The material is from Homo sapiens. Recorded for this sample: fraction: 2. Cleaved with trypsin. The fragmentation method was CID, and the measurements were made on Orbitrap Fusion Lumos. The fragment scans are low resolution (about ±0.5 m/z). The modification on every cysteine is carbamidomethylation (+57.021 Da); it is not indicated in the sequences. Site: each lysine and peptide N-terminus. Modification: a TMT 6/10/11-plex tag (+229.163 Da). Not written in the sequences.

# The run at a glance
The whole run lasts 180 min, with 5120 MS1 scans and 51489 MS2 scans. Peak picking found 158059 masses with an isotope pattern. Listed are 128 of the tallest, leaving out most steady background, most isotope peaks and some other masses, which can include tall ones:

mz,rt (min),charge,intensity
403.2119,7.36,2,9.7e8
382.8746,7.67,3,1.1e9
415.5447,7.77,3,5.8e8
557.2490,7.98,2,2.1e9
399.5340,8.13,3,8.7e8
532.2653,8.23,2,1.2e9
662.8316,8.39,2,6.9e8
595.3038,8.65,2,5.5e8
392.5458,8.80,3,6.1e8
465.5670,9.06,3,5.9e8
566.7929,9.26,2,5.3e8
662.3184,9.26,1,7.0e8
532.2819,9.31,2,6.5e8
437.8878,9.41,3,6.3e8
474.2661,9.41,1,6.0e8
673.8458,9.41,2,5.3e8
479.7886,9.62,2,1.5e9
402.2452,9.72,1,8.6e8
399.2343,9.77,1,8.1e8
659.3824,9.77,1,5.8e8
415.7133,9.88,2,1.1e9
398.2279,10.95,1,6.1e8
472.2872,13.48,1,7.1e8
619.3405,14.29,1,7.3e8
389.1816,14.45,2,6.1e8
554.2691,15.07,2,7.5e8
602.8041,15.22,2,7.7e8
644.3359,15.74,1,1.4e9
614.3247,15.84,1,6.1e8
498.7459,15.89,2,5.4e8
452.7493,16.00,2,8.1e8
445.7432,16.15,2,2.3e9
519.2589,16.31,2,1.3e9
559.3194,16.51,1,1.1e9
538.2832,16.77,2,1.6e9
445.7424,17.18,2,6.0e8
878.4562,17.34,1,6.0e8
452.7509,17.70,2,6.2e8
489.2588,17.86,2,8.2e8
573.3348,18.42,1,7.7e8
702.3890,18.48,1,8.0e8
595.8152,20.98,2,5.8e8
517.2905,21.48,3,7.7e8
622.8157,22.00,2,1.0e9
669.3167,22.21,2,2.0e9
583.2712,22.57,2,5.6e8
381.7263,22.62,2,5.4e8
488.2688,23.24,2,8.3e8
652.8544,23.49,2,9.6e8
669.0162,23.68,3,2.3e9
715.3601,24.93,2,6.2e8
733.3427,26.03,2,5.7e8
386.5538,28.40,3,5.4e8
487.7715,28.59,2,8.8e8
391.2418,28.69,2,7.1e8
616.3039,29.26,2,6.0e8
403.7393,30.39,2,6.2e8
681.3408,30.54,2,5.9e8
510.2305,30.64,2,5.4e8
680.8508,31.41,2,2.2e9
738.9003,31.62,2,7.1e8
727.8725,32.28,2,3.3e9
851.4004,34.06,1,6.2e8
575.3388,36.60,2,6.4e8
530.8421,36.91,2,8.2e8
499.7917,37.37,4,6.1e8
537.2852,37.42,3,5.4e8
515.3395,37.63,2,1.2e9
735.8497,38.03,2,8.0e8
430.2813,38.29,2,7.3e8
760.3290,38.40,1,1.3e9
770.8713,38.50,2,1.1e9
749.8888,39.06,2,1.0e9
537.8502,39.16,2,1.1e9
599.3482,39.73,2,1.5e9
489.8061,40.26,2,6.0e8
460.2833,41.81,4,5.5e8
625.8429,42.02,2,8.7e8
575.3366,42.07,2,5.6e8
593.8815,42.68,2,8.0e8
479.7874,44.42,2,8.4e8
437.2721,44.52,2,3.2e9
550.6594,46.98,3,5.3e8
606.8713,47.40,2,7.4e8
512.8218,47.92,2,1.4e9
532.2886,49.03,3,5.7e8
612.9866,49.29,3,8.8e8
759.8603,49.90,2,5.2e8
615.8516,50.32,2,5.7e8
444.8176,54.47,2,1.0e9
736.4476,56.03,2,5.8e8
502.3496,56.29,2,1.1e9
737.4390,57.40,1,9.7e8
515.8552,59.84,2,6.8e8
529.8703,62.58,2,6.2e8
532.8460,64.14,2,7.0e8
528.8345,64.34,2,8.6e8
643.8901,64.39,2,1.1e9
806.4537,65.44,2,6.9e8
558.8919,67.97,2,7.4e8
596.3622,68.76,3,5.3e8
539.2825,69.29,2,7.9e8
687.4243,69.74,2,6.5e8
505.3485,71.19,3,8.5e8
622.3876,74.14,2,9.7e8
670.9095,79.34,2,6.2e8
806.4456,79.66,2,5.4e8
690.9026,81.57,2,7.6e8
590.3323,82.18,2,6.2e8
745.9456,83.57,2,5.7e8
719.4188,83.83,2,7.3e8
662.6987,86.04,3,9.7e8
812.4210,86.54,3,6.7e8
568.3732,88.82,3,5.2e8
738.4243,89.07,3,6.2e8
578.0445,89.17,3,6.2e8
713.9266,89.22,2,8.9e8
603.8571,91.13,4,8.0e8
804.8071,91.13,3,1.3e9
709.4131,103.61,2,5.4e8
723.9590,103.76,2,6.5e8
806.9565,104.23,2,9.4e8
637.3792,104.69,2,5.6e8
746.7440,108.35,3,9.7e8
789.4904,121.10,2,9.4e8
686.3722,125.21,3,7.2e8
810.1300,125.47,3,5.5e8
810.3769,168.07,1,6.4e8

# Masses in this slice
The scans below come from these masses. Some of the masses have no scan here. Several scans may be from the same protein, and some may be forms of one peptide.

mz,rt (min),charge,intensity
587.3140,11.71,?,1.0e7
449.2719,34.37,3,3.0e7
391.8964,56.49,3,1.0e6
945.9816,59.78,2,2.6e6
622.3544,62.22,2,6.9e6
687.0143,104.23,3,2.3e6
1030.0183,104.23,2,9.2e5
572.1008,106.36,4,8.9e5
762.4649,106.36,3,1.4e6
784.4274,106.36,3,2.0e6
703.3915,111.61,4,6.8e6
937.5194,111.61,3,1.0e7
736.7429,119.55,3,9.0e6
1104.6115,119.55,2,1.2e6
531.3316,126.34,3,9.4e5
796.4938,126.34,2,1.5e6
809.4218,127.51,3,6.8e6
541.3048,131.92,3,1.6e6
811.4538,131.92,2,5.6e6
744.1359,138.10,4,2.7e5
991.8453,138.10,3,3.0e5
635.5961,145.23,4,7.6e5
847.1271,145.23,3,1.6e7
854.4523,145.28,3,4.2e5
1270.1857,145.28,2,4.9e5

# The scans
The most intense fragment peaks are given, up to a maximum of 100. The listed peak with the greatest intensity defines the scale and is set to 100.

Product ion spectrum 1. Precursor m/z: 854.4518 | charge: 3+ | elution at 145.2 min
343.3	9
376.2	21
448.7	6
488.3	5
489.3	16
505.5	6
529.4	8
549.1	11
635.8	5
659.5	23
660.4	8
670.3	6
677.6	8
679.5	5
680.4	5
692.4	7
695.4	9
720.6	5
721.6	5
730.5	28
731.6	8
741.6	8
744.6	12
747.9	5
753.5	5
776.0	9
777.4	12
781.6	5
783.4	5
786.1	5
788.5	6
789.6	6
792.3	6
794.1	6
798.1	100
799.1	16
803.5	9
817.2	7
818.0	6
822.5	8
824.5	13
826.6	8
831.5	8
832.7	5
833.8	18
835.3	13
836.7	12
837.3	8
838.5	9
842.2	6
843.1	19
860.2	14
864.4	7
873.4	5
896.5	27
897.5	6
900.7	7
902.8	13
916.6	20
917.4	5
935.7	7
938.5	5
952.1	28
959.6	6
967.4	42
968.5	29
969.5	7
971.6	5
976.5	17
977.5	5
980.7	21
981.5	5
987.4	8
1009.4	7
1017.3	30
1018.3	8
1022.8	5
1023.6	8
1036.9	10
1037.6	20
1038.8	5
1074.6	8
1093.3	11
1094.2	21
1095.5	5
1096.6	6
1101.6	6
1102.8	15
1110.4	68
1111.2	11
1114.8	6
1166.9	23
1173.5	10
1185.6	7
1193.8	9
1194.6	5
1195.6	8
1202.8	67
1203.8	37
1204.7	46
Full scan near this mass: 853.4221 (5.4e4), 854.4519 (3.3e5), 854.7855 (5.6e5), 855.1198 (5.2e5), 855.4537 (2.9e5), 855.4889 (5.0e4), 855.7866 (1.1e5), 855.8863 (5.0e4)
Fragment assignments: -
Call: none found

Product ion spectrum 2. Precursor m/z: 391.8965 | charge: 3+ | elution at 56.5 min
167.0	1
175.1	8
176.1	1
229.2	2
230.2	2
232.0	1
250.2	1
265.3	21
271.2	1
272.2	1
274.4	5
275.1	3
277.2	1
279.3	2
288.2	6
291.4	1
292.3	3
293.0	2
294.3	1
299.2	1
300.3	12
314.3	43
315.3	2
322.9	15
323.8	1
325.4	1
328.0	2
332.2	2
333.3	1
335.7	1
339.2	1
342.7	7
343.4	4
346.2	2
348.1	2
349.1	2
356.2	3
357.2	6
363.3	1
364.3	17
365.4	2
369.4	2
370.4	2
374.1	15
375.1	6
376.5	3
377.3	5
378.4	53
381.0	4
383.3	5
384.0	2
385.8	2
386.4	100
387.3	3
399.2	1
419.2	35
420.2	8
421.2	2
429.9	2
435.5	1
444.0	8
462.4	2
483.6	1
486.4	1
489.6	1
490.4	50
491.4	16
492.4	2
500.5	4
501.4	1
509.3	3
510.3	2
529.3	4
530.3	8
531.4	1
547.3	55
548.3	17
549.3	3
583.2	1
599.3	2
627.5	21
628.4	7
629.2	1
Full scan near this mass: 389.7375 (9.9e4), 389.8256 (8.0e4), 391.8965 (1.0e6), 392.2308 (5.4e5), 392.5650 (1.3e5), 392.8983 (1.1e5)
Fragment assignments:
y1 +R 175.1
y2 +I 288.2
y3 +M 419.2
y4 +Q 547.3
y5++ +H 342.7
b1 +F 377.3
b2 +L 490.4
b3 +H 627.5
b3++ 314.3
b4++ +Q 378.4
y3 13C 420.2
b2 13C 491.4
y4 13C 548.3
b3 13C 628.4
Call: FLHQMIR 0.99
Source protein: WASH complex subunit 5 (WASHC5, Q12768)

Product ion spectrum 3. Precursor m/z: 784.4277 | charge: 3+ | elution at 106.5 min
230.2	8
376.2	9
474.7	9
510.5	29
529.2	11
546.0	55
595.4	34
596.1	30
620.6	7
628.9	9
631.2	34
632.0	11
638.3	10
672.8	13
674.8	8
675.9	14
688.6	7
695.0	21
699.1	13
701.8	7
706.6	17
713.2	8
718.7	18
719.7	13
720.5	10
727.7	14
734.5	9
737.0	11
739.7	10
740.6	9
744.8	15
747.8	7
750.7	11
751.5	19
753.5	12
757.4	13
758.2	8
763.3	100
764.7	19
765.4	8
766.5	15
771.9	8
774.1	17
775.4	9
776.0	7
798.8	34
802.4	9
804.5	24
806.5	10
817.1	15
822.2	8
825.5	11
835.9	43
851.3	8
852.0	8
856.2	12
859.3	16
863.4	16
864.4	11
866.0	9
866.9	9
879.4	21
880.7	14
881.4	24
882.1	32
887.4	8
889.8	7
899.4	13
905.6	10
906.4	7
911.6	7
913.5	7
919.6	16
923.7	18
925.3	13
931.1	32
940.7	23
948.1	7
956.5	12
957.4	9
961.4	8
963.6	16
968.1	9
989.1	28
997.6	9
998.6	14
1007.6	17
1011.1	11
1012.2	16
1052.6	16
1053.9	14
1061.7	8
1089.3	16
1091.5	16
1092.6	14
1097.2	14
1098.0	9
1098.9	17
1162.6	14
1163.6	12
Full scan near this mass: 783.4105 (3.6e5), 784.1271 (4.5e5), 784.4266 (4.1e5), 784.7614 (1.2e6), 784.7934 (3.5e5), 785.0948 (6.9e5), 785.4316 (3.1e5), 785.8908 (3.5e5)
Fragment assignments:
y8 963.6
y9 +Q 1091.5
y10 +A 1162.6
y14++ 766.5
y16++ +GL 851.3
b8++ 510.5
b9++ +A 546.0
b10++ +V 595.4
b12++ +AQ 695.0
b16++ 923.7
b17++ +M 989.1
b18++ +E 1053.9
b19++ +A 1089.3
y11++ or b11++ 631.2
y10 13C 1163.6
Call: GLLHGLQAAVAQQDTLMEAR 0.99
Source protein: Rho guanine nucleotide exchange factor 2 (ARHGEF2, Q92974)

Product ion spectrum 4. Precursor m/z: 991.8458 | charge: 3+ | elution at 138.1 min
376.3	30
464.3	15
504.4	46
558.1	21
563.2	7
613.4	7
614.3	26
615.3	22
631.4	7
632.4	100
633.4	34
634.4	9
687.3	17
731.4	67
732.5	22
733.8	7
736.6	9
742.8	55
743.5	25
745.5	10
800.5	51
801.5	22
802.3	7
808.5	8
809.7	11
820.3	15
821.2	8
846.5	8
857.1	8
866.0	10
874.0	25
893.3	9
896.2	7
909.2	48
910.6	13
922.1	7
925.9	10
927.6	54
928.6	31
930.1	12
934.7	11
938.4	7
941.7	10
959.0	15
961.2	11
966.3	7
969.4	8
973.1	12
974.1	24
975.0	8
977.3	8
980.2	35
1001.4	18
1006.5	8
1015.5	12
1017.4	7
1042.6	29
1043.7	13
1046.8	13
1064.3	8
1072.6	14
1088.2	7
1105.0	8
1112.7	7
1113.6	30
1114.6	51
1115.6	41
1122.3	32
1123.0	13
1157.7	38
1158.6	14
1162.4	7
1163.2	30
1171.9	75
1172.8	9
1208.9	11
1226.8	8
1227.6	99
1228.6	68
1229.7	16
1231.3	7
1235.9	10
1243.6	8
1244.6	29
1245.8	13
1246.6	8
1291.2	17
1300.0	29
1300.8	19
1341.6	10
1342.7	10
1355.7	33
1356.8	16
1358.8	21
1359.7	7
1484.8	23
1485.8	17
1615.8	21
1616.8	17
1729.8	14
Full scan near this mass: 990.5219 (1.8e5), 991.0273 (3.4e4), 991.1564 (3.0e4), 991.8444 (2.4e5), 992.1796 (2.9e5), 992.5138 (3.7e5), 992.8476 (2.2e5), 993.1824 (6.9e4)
Fragment assignments:
y1 +K 376.3
y2 +Q 504.4
y3 +Q 632.4
y4 +V 731.4
y6 +PV 927.6
y6++ 464.3
y7 +D 1042.6
y8 +D 1157.7
y9 +S 1244.6
y10 +N 1358.8
y11++ +M 745.5
y13++ +QE 874.0
y19++ 1208.9
b4 687.3
b5 +I 800.5
b7 +SN 1001.4
b8 +L 1114.6
b9 +I 1227.6
b10 +Q 1355.7
b11 +E 1484.8
b11++ 742.8
b12 +M 1615.8
b12++ 808.5
b14++ +NS 909.2
b17++ +DDP 1072.6
b18++ +V 1122.3
b19++ +V 1171.9
b20++ +Q 1235.9
y6-NH3 910.6
b11-H2O++ 733.8
y3-H2O or b9++ 614.3
b13 or y13-NH3 1729.8
y3 13C 633.4
y4 13C 732.5
b5 13C 801.5
y6 13C 928.6
y7 13C 1043.7
b8 13C 1115.6
y8 13C 1158.6
b9 13C 1228.6
y9 13C 1245.8
b10 13C 1356.8
y10 13C 1359.7
b11 13C 1485.8
b12 13C 1616.8
Call: NVDEISNLIQEMNSDDPVVQQK 0.99
Source protein: Tetratricopeptide repeat protein 12 (TTC12, Q9H892)

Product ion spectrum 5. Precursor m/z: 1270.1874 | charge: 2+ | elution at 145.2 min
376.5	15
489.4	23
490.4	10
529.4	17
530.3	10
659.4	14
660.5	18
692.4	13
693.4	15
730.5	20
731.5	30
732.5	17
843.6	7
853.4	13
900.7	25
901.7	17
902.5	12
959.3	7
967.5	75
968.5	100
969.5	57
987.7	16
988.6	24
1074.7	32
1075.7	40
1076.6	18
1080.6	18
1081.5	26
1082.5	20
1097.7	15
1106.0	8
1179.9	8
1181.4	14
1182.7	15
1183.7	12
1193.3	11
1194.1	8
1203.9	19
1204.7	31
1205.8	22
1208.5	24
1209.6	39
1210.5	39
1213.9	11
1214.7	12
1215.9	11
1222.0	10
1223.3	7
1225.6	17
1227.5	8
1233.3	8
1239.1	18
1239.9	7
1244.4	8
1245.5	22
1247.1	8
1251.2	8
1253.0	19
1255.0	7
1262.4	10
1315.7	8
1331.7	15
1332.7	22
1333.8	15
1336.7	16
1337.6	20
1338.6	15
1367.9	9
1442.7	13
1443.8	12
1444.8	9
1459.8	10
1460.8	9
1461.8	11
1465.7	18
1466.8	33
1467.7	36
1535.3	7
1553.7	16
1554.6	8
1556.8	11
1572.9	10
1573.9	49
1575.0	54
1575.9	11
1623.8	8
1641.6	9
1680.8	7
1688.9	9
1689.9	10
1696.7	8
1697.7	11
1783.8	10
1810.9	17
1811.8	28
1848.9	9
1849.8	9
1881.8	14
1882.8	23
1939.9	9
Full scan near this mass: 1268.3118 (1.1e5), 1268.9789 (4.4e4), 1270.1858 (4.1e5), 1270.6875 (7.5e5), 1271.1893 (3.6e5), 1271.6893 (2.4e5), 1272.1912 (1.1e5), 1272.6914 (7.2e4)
Fragment assignments:
y2 +LK 489.4
y4 +GI 659.4
y5 +A 730.5
y6 +I 843.6
y7 +G 900.7
y8 +S 987.7
y9 +S 1074.7
y10 +E 1203.9
y11 +Q 1331.7
y12 +Q 1459.8
y13 +L 1572.9
b2 +LW 529.4
b3 +Y 692.4
b5 +CD 967.5
b6 +L 1080.6
b7 +Q 1208.5
b8 +Q 1336.7
b9 +E 1465.7
b12 +SSG 1696.7
y2 13C 490.4
y7 13C 901.7
y12 13C 1460.8
Call: LWYCDLQQESSGIAGILK 0.99
Source protein: Prolyl endopeptidase (PREP, P48147)

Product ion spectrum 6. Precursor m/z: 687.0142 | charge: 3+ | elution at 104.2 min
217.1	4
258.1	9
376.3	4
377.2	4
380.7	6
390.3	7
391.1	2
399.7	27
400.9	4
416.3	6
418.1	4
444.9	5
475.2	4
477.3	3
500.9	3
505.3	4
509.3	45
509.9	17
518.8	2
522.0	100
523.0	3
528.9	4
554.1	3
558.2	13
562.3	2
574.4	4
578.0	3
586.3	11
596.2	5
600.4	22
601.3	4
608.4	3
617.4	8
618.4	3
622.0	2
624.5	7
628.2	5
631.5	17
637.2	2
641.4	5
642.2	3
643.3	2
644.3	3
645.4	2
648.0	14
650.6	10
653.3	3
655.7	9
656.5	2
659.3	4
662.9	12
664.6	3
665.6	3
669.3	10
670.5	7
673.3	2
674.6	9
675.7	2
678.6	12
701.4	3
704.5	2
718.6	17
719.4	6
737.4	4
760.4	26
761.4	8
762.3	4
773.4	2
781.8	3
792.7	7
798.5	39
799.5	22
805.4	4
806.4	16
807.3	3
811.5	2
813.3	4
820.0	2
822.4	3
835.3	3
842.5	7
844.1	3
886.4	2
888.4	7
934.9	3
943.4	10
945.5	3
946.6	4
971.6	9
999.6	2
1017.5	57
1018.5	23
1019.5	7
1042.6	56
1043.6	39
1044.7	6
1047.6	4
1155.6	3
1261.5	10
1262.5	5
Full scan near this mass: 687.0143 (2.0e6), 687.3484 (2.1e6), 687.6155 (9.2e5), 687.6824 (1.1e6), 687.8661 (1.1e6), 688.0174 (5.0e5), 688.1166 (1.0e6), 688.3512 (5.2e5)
Fragment assignments:
y3 +QLR 416.3
y5 +GL 586.3
y6 +D 701.4
y7 +P 798.5
y7++ 399.7
y8 +F 945.5
y9 +P 1042.6
y9++ 522.0
y11++ +QE 650.6
b1 +C 390.3
b3 +PL 600.4
b4 +C 760.4
b5 +Q 888.4
b6 +E 1017.5
b6++ 509.3
b7++ +P 558.2
b8 +F 1261.5
b8++ 631.5
b10++ +PD 737.4
b12++ +GL 822.4
b14++ +QL 943.4
b1 13C 391.1
b3 13C 601.3
b4 13C 761.4
y7 13C 799.5
b6 13C 1018.5
y9 13C 1043.6
b8 13C 1262.5
Call: CPLCQEPFPDGLQLR 0.99
Source protein: E3 ubiquitin-protein ligase TRIM47 (TRIM47, Q96LD4)

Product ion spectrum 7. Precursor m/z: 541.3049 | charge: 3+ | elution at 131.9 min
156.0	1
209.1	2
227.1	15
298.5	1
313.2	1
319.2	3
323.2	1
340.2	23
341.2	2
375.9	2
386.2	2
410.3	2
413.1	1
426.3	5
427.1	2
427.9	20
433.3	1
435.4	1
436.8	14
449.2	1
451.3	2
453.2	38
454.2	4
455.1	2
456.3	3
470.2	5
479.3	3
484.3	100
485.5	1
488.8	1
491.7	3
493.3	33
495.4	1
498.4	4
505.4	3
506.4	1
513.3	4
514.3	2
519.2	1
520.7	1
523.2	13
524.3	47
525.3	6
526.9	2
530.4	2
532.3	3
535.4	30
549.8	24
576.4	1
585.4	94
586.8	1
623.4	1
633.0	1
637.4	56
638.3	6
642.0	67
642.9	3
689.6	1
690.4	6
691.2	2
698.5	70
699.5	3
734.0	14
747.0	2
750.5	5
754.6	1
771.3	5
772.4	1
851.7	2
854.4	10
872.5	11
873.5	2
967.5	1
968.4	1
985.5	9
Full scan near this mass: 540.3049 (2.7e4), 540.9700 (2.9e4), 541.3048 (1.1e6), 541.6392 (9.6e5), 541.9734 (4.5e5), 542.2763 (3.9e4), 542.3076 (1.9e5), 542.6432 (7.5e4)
Fragment assignments:
y2 +AH 227.1
y3 +L 340.2
y4 +L 453.2
y5 +A 524.3
y6 +I 637.4
y6++ 319.2
y7 +L 750.5
y7++ 375.9
y8 +T 851.7
y8++ 426.3
b3 +APD 513.3
b5 +EE 771.3
b6 +T 872.5
b6++ 436.8
b7 +L 985.5
b7++ 493.3
b8++ +I 549.8
b9++ +A 585.4
b10++ +L 642.0
b11++ +L 698.5
b12++ +A 734.0
b6-H2O 854.4
b6-H2O++ 427.9
b7-H2O++ 484.3
prec-H2O+++ 535.4
y4 13C 454.2
b3 13C 514.3
y5 13C 525.3
y6 13C 638.3
b5 13C 772.4
b6 13C 873.5
Call: APDEETLIALLAH 0.99
Source protein: Peptidyl-tRNA hydrolase 2, mitochondrial (PTRH2, Q9Y3E5)

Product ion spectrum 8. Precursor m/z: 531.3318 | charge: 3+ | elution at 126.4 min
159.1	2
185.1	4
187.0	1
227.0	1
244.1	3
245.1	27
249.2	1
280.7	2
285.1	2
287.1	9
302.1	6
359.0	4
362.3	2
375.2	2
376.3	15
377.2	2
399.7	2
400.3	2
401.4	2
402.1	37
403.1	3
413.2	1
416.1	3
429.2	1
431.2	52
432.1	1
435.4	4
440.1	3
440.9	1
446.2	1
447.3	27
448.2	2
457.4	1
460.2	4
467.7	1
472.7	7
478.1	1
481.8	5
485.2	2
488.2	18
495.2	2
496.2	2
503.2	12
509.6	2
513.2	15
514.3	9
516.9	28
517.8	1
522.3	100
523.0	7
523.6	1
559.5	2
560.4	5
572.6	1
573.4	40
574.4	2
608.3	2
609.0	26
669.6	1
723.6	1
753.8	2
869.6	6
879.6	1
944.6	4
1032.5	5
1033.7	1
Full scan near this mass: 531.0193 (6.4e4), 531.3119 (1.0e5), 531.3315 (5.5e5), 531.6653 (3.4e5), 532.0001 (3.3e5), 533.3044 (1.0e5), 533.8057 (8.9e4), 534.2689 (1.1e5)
Fragment assignments:
y1 +K 376.3
y2 +A 447.3
y3 +I 560.4
y3++ 280.7
y4++ +Y 362.3
b6 869.6
b6++ 435.4
b7 +Y 1032.5
b7++ 516.9
b8++ +I 573.4
y8-H2O++ 559.5
b9++ or y9-H2O++ 609.0
y1 13C 377.2
y2 13C 448.2
b7 13C 1033.7
Call: QVDLLAYIAK 0.90
Source protein: Ubiquitin-conjugating enzyme E2 variant 3 (UEVLD, Q8IX04)

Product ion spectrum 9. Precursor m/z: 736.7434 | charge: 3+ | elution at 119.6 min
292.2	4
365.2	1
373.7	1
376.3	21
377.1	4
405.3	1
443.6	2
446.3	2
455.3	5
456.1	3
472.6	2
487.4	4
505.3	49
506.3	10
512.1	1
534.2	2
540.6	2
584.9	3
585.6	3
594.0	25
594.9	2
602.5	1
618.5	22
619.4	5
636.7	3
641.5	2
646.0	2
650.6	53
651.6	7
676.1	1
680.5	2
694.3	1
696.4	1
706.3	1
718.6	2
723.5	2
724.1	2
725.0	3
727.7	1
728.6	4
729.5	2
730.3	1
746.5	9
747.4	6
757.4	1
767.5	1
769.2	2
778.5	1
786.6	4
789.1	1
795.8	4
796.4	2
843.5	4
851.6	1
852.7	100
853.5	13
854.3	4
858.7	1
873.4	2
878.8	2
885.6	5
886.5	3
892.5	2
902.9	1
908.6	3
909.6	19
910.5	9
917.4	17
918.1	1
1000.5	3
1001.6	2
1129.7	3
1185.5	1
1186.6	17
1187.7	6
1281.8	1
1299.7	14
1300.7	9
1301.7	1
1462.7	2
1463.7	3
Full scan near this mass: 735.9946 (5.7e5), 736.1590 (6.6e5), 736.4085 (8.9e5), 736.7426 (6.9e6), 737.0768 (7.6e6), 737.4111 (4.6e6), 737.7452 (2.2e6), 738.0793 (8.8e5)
Fragment assignments:
y1 +K 376.3
y2 +E 505.3
y3 +L 618.5
y4 +Q 746.5
y5 +Y 909.6
y7++ +GI 540.6
b5 786.6
b6 +V 885.6
b7 +D 1000.5
b8 +E 1129.7
b9 +G 1186.6
b9++ 594.0
b10 +I 1299.7
b10++ 650.6
b11 +Y 1462.7
b13++ +QL 852.7
b14++ +E 917.4
y2-H2O 487.4
y4-H2O 728.6
b9-H2O++ 584.9
b10-H2O++ 641.5
b13-H2O++ 843.5
y2 13C 506.3
y3 13C 619.4
y4-H2O 13C 729.5
b6 13C 886.5
y5 13C 910.5
b7 13C 1001.6
b9 13C 1187.7
b10 13C 1300.7
b11 13C 1463.7
Call: ELLSNVDEGIYQLEK 0.99
Source protein: Rho guanine nucleotide exchange factor 2 (ARHGEF2, Q92974)

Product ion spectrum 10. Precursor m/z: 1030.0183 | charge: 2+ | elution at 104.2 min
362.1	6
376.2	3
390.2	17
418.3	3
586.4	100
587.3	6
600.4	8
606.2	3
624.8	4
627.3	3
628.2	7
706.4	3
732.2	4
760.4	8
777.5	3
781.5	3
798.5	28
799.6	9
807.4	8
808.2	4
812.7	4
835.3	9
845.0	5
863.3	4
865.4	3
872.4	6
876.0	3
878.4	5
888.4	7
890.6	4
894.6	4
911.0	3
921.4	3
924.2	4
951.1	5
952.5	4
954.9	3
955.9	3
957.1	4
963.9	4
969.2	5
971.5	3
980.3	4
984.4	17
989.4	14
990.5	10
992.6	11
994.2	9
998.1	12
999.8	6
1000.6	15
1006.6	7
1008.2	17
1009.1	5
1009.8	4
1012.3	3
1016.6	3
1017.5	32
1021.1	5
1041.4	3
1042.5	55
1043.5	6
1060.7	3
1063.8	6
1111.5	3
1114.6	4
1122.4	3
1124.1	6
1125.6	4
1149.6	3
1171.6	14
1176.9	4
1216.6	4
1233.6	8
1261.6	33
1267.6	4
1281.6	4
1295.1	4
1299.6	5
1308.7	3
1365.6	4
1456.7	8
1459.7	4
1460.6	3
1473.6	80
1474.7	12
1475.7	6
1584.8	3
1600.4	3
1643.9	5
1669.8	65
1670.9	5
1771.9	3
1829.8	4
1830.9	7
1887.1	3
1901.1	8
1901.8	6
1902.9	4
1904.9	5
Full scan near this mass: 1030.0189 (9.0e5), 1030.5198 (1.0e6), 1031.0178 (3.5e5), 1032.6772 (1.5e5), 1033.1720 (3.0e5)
The same neutral mass as scan 6, at another charge and at about the same time. Recurring here: scan 6's b1, b3, b4, b5, b6, b8, y7 and y9.
Fragment assignments:
y7 798.5
y9 +PF 1042.5
y10 +E 1171.6
y11 +Q 1299.6
y12 +C 1459.7
y14 +PL 1669.8
y14++ 835.3
b1 +C 390.2
b3 +PL 600.4
b4 +C 760.4
b5 +Q 888.4
b6 +E 1017.5
b7 +P 1114.6
b8 +F 1261.6
b10 +PD 1473.6
b12 +GL 1643.9
b13 +Q 1771.9
y7-NH3 781.5
y11-H2O 1281.6
b6-NH3 1000.6
b10-NH3 1456.7
a1 362.1
a6 989.4
a8 1233.6
y5 or y10++ 586.4
prec-H2O++ 1021.1
y7 13C 799.6
y9 13C 1043.5
y12 13C 1460.6
b10 13C 1474.7
y14 13C 1670.9
Call: CPLCQEPFPDGLQLR 0.99
Source protein: E3 ubiquitin-protein ligase TRIM47 (TRIM47, Q96LD4)

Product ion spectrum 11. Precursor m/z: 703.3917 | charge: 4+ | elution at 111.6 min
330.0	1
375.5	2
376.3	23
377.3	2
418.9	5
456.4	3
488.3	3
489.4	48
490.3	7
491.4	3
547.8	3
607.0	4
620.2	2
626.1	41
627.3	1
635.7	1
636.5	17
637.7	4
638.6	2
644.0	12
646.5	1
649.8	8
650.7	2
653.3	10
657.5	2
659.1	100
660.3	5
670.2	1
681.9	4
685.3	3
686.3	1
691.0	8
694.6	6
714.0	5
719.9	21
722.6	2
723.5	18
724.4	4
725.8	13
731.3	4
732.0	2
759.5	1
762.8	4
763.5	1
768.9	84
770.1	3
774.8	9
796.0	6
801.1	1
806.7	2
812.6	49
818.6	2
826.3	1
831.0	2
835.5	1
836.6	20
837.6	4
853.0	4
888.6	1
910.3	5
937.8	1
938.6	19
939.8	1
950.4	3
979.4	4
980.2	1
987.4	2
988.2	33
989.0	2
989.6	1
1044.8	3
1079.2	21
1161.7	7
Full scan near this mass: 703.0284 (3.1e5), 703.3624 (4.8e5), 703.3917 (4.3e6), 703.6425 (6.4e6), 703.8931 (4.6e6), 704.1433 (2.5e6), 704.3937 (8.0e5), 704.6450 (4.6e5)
Fragment assignments:
y1 +K 376.3
y2 +I 489.4
y3 +F 636.5
y4 +S 723.5
y5 +L 836.6
y5++ 418.9
b8++ 681.9
b10++ +VE 796.0
b11++ +N 853.0
b13++ +NG 938.6
b14++ +V 988.2
b15++ +L 1044.8
b17++ +SF 1161.7
y5-H2O 818.6
b16-H2O++ 1079.2
y1 13C 377.3
y2 13C 490.3
y4 13C 724.4
y5 13C 837.6
Call: KAFCEPGNVENNGVLSFIK 0.99
Source protein: Tyrosine--tRNA ligase, cytoplasmic (YARS1, P54577)

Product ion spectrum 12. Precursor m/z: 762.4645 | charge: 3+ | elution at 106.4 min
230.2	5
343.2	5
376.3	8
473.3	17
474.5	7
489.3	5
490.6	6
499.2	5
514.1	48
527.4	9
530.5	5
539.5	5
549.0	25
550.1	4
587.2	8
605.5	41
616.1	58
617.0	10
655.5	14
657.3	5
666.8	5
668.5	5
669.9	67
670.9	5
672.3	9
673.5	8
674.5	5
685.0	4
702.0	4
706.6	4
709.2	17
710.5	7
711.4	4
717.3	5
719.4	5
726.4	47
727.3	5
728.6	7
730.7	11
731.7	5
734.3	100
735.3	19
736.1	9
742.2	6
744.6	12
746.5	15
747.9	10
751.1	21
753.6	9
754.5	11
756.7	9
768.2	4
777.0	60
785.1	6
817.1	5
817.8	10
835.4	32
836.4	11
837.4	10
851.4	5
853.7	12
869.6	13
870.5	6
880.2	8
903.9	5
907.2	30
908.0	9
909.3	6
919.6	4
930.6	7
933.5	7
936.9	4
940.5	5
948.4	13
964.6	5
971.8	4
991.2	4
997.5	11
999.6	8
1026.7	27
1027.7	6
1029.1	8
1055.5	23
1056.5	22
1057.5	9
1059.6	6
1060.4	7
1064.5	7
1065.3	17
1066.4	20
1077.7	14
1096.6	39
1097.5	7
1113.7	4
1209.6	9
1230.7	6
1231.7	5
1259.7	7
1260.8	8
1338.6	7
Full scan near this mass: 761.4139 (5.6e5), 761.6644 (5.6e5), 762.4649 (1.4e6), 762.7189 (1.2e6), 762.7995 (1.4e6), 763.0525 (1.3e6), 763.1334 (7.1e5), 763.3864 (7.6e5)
Fragment assignments:
y1 +K 376.3
y2 +P 473.3
y5 +PVK 1026.7
y5++ 514.1
y7 +GF 1230.7
y7++ 616.1
y9++ +AD 709.2
y12++ +QVD 880.2
b1 +L 343.2
b3 +AL 527.4
b4 +Q 655.5
b5 +V 754.5
b6 +D 869.6
b7 +A 940.5
b8 +D 1055.5
b10 +GF 1259.7
b13++ +PVK 907.2
b11-H2O++ 669.9
prec-H2O+++ 756.7
y2 13C 474.5
b6 13C 870.5
y5 13C 1027.7
y7 13C 1231.7
Call: LALQVDADGFPVKPK 0.99
Source protein: Isoform 3 of Ligand-dependent corepressor (LCOR, Q96JN0-3)

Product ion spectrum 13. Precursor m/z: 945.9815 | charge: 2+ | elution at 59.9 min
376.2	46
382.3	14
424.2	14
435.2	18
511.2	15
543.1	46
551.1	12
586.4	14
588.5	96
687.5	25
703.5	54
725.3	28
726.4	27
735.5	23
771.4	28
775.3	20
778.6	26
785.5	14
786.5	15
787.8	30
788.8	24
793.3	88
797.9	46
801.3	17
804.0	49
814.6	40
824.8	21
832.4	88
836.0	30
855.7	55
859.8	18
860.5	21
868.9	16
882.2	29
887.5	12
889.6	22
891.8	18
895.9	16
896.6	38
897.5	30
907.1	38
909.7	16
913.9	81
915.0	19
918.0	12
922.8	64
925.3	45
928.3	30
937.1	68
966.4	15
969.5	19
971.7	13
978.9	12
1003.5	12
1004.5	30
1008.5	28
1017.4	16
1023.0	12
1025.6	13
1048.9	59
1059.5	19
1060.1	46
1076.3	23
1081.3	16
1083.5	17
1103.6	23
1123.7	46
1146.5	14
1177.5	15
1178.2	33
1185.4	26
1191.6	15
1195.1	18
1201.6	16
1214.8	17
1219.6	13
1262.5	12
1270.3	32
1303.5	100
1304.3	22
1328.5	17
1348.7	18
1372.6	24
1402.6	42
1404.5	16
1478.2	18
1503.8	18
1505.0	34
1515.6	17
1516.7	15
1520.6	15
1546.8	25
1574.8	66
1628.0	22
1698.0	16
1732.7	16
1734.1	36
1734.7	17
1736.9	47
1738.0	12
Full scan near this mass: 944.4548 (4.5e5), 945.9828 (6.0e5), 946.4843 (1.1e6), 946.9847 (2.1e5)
Fragment assignments:
y1 +K 376.2
y3 +VL 588.5
y4 +D 703.5
y5 +E 832.4
y8 +EEE 1219.6
y9 +E 1348.7
y11 +PE 1574.8
y11++ 787.8
b5 801.3
b7 +EE 1059.5
b9 +ED 1303.5
b10 +V 1402.6
b11 +L 1515.6
y8-H2O 1201.6
prec-H2O++ 937.1
b11 13C 1516.7
Call: SPEEEEEEDVLK 0.99
Source protein: Cell cycle regulator of non-homologous end joining (CYREN, Q9BWK5)

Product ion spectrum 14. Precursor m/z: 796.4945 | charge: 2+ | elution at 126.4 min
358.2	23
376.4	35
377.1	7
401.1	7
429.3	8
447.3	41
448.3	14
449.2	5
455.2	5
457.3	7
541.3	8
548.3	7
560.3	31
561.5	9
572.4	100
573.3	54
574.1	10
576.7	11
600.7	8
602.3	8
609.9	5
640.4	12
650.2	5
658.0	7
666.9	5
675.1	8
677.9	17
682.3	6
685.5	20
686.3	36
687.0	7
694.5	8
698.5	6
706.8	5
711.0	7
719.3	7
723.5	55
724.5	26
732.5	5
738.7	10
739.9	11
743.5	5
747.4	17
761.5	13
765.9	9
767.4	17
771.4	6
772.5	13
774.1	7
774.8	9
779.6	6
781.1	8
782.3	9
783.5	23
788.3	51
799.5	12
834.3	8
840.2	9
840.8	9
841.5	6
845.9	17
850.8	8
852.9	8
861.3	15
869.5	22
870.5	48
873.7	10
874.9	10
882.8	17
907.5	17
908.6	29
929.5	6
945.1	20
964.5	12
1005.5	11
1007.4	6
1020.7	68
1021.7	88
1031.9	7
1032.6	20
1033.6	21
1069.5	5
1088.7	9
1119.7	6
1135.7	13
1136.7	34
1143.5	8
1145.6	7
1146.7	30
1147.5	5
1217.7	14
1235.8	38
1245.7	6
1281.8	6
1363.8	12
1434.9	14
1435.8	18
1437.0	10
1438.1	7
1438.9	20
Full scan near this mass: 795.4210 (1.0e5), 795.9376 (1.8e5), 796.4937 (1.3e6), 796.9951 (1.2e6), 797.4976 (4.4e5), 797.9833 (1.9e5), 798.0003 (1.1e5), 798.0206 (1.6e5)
The same neutral mass as scan 8, at another charge and at about the same time. Recurring here: scan 8's b6, b7, y1, y2 and y3.
Fragment assignments:
y1 +K 376.4
y2 +A 447.3
y3 +I 560.3
y4 +Y 723.5
y6 +LA 907.5
y7 +L 1020.7
y8 +D 1135.7
b1 +Q 358.2
b2 +V 457.3
b3 +D 572.4
b4 +L 685.5
b6 +LA 869.5
b7 +Y 1032.6
b8 +I 1145.6
y9-NH3 1217.7
a6 841.5
y2 13C 448.3
y3 13C 561.5
y4 13C 724.5
Call: QVDLLAYIAK 0.99
Source protein: Ubiquitin-conjugating enzyme E2 variant 3 (UEVLD, Q8IX04)

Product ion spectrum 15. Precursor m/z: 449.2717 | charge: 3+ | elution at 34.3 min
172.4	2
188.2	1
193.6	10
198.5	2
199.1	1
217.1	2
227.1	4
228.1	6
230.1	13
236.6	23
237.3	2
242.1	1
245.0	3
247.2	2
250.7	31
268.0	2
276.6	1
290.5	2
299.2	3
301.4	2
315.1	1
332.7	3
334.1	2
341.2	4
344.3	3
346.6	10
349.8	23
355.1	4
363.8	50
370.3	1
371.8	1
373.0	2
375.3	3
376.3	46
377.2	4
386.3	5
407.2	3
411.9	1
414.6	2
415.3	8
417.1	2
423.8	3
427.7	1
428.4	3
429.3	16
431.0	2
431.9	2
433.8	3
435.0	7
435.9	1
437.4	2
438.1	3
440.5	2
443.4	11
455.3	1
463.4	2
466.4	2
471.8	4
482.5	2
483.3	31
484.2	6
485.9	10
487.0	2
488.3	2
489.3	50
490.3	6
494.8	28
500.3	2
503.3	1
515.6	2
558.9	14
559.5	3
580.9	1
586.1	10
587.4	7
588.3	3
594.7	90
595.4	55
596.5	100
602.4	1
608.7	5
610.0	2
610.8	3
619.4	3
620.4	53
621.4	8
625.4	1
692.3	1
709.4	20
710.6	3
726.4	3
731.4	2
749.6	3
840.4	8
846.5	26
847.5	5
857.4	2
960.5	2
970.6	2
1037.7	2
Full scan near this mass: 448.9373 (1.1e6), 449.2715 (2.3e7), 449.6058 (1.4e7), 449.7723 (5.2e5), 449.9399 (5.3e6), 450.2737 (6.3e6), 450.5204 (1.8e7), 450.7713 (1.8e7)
Fragment assignments:
y1 +K 376.3
y2 +L 489.3
y3 +M 620.4
y4 +E 749.6
y4++ 375.3
y5 +P 846.5
y5++ 423.8
b1 +R 386.3
b1++ 193.6
b2 +N 500.3
b2++ 250.7
b4 +PE 726.4
b4++ 363.8
b5 +M 857.4
b5++ 429.3
b6++ +L 485.9
b2-NH3 483.3
b4-NH3 709.4
b5-NH3 840.4
prec-H2O+++ 443.4
y1 13C 377.2
b2-NH3 13C 484.2
y2 13C 490.3
y3 13C 621.4
b4-NH3 13C 710.6
y5 13C 847.5
Call: RNPEMLK 0.99
Source protein: Peptidyl-tRNA hydrolase 2, mitochondrial (PTRH2, Q9Y3E5)

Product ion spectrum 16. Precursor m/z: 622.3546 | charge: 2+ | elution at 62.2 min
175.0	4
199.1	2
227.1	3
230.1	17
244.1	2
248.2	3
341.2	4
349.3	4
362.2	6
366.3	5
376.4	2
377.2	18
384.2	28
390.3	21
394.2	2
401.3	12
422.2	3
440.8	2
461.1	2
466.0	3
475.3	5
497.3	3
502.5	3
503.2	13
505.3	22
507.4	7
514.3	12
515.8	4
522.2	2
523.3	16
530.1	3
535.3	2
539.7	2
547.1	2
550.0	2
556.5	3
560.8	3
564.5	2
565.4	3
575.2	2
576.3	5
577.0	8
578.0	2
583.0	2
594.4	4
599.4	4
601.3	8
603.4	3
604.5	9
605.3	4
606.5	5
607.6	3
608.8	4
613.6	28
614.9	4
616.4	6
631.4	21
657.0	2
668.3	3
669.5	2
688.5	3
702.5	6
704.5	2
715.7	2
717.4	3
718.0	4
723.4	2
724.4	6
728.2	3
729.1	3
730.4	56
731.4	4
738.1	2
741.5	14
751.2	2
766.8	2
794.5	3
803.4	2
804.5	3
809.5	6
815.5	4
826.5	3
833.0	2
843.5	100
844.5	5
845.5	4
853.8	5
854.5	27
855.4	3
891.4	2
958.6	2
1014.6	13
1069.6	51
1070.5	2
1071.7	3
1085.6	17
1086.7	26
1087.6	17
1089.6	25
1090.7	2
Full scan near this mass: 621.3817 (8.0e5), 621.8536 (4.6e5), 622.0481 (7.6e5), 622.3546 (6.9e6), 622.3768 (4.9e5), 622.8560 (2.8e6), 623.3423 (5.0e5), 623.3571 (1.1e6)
Fragment assignments:
y3 +PER 401.3
y4 +L 514.3
y6 +QV 741.5
y7 +L 854.5
b1 +C 390.3
b2 +L 503.2
b3 +Q 631.4
b4 +V 730.4
b5 +L 843.5
b7 +PE 1069.6
y3-NH3 384.2
y4-NH3 497.3
y6-H2O 723.4
y6-NH3 724.4
b5-NH3 826.5
a2 475.3
a3 603.4
a4 702.5
prec-H2O++ 613.6
b4 13C 731.4
b5 13C 844.5
y7 13C 855.4
b7 13C 1070.5
Call: CLQVLPER 0.99
Source protein: Geranylgeranyl transferase type-1 subunit beta (PGGT1B, P53609)

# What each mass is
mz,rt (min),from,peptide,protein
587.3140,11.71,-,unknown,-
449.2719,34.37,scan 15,RNPEMLK,PTRH2
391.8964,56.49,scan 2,FLHQMIR,WASHC5
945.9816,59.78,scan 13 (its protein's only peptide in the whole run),SPEEEEEEDVLK,CYREN (rests on one peptide)
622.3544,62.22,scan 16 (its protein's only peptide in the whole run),CLQVLPER,PGGT1B (rests on one peptide)
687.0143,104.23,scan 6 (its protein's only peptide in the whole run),CPLCQEPFPDGLQLR,TRIM47 (rests on one peptide)
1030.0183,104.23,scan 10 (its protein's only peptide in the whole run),CPLCQEPFPDGLQLR,TRIM47 (rests on one peptide)
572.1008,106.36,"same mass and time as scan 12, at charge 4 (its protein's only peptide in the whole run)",LALQVDADGFPVKPK,LCOR (rests on one peptide)
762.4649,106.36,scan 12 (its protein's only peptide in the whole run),LALQVDADGFPVKPK,LCOR (rests on one peptide)
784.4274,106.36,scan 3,GLLHGLQAAVAQQDTLMEAR,ARHGEF2
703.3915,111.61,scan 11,KAFCEPGNVENNGVLSFIK,YARS1
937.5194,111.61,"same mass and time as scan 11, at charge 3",KAFCEPGNVENNGVLSFIK,YARS1
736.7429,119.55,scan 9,ELLSNVDEGIYQLEK,ARHGEF2
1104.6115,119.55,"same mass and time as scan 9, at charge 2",ELLSNVDEGIYQLEK,ARHGEF2
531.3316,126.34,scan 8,QVDLLAYIAK,UEVLD
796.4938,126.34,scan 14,QVDLLAYIAK,UEVLD
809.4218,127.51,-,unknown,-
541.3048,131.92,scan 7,APDEETLIALLAH,PTRH2
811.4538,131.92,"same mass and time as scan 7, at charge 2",APDEETLIALLAH,PTRH2
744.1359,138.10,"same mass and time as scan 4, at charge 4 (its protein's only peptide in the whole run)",NVDEISNLIQEMNSDDPVVQQK,TTC12 (rests on one peptide)
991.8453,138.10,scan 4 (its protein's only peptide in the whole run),NVDEISNLIQEMNSDDPVVQQK,TTC12 (rests on one peptide)
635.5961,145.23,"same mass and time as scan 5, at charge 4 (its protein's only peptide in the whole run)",LWYCDLQQESSGIAGILK,PREP (rests on one peptide)
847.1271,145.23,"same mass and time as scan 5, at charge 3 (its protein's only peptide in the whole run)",LWYCDLQQESSGIAGILK,PREP (rests on one peptide)
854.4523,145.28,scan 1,unknown,-
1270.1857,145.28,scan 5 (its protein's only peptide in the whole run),LWYCDLQQESSGIAGILK,PREP (rests on one peptide)

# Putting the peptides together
- Scans 3 and 9: 2 peptides of Rho guanine nucleotide exchange factor 2 (ARHGEF2, Q92974). These scans cover residues 424-438 and 747-766 of its 986 residues.
- Scans 7 and 15: 2 peptides of Peptidyl-tRNA hydrolase 2, mitochondrial (PTRH2, Q9Y3E5). These scans cover residues 100-106 and 120-132 of its 179 residues.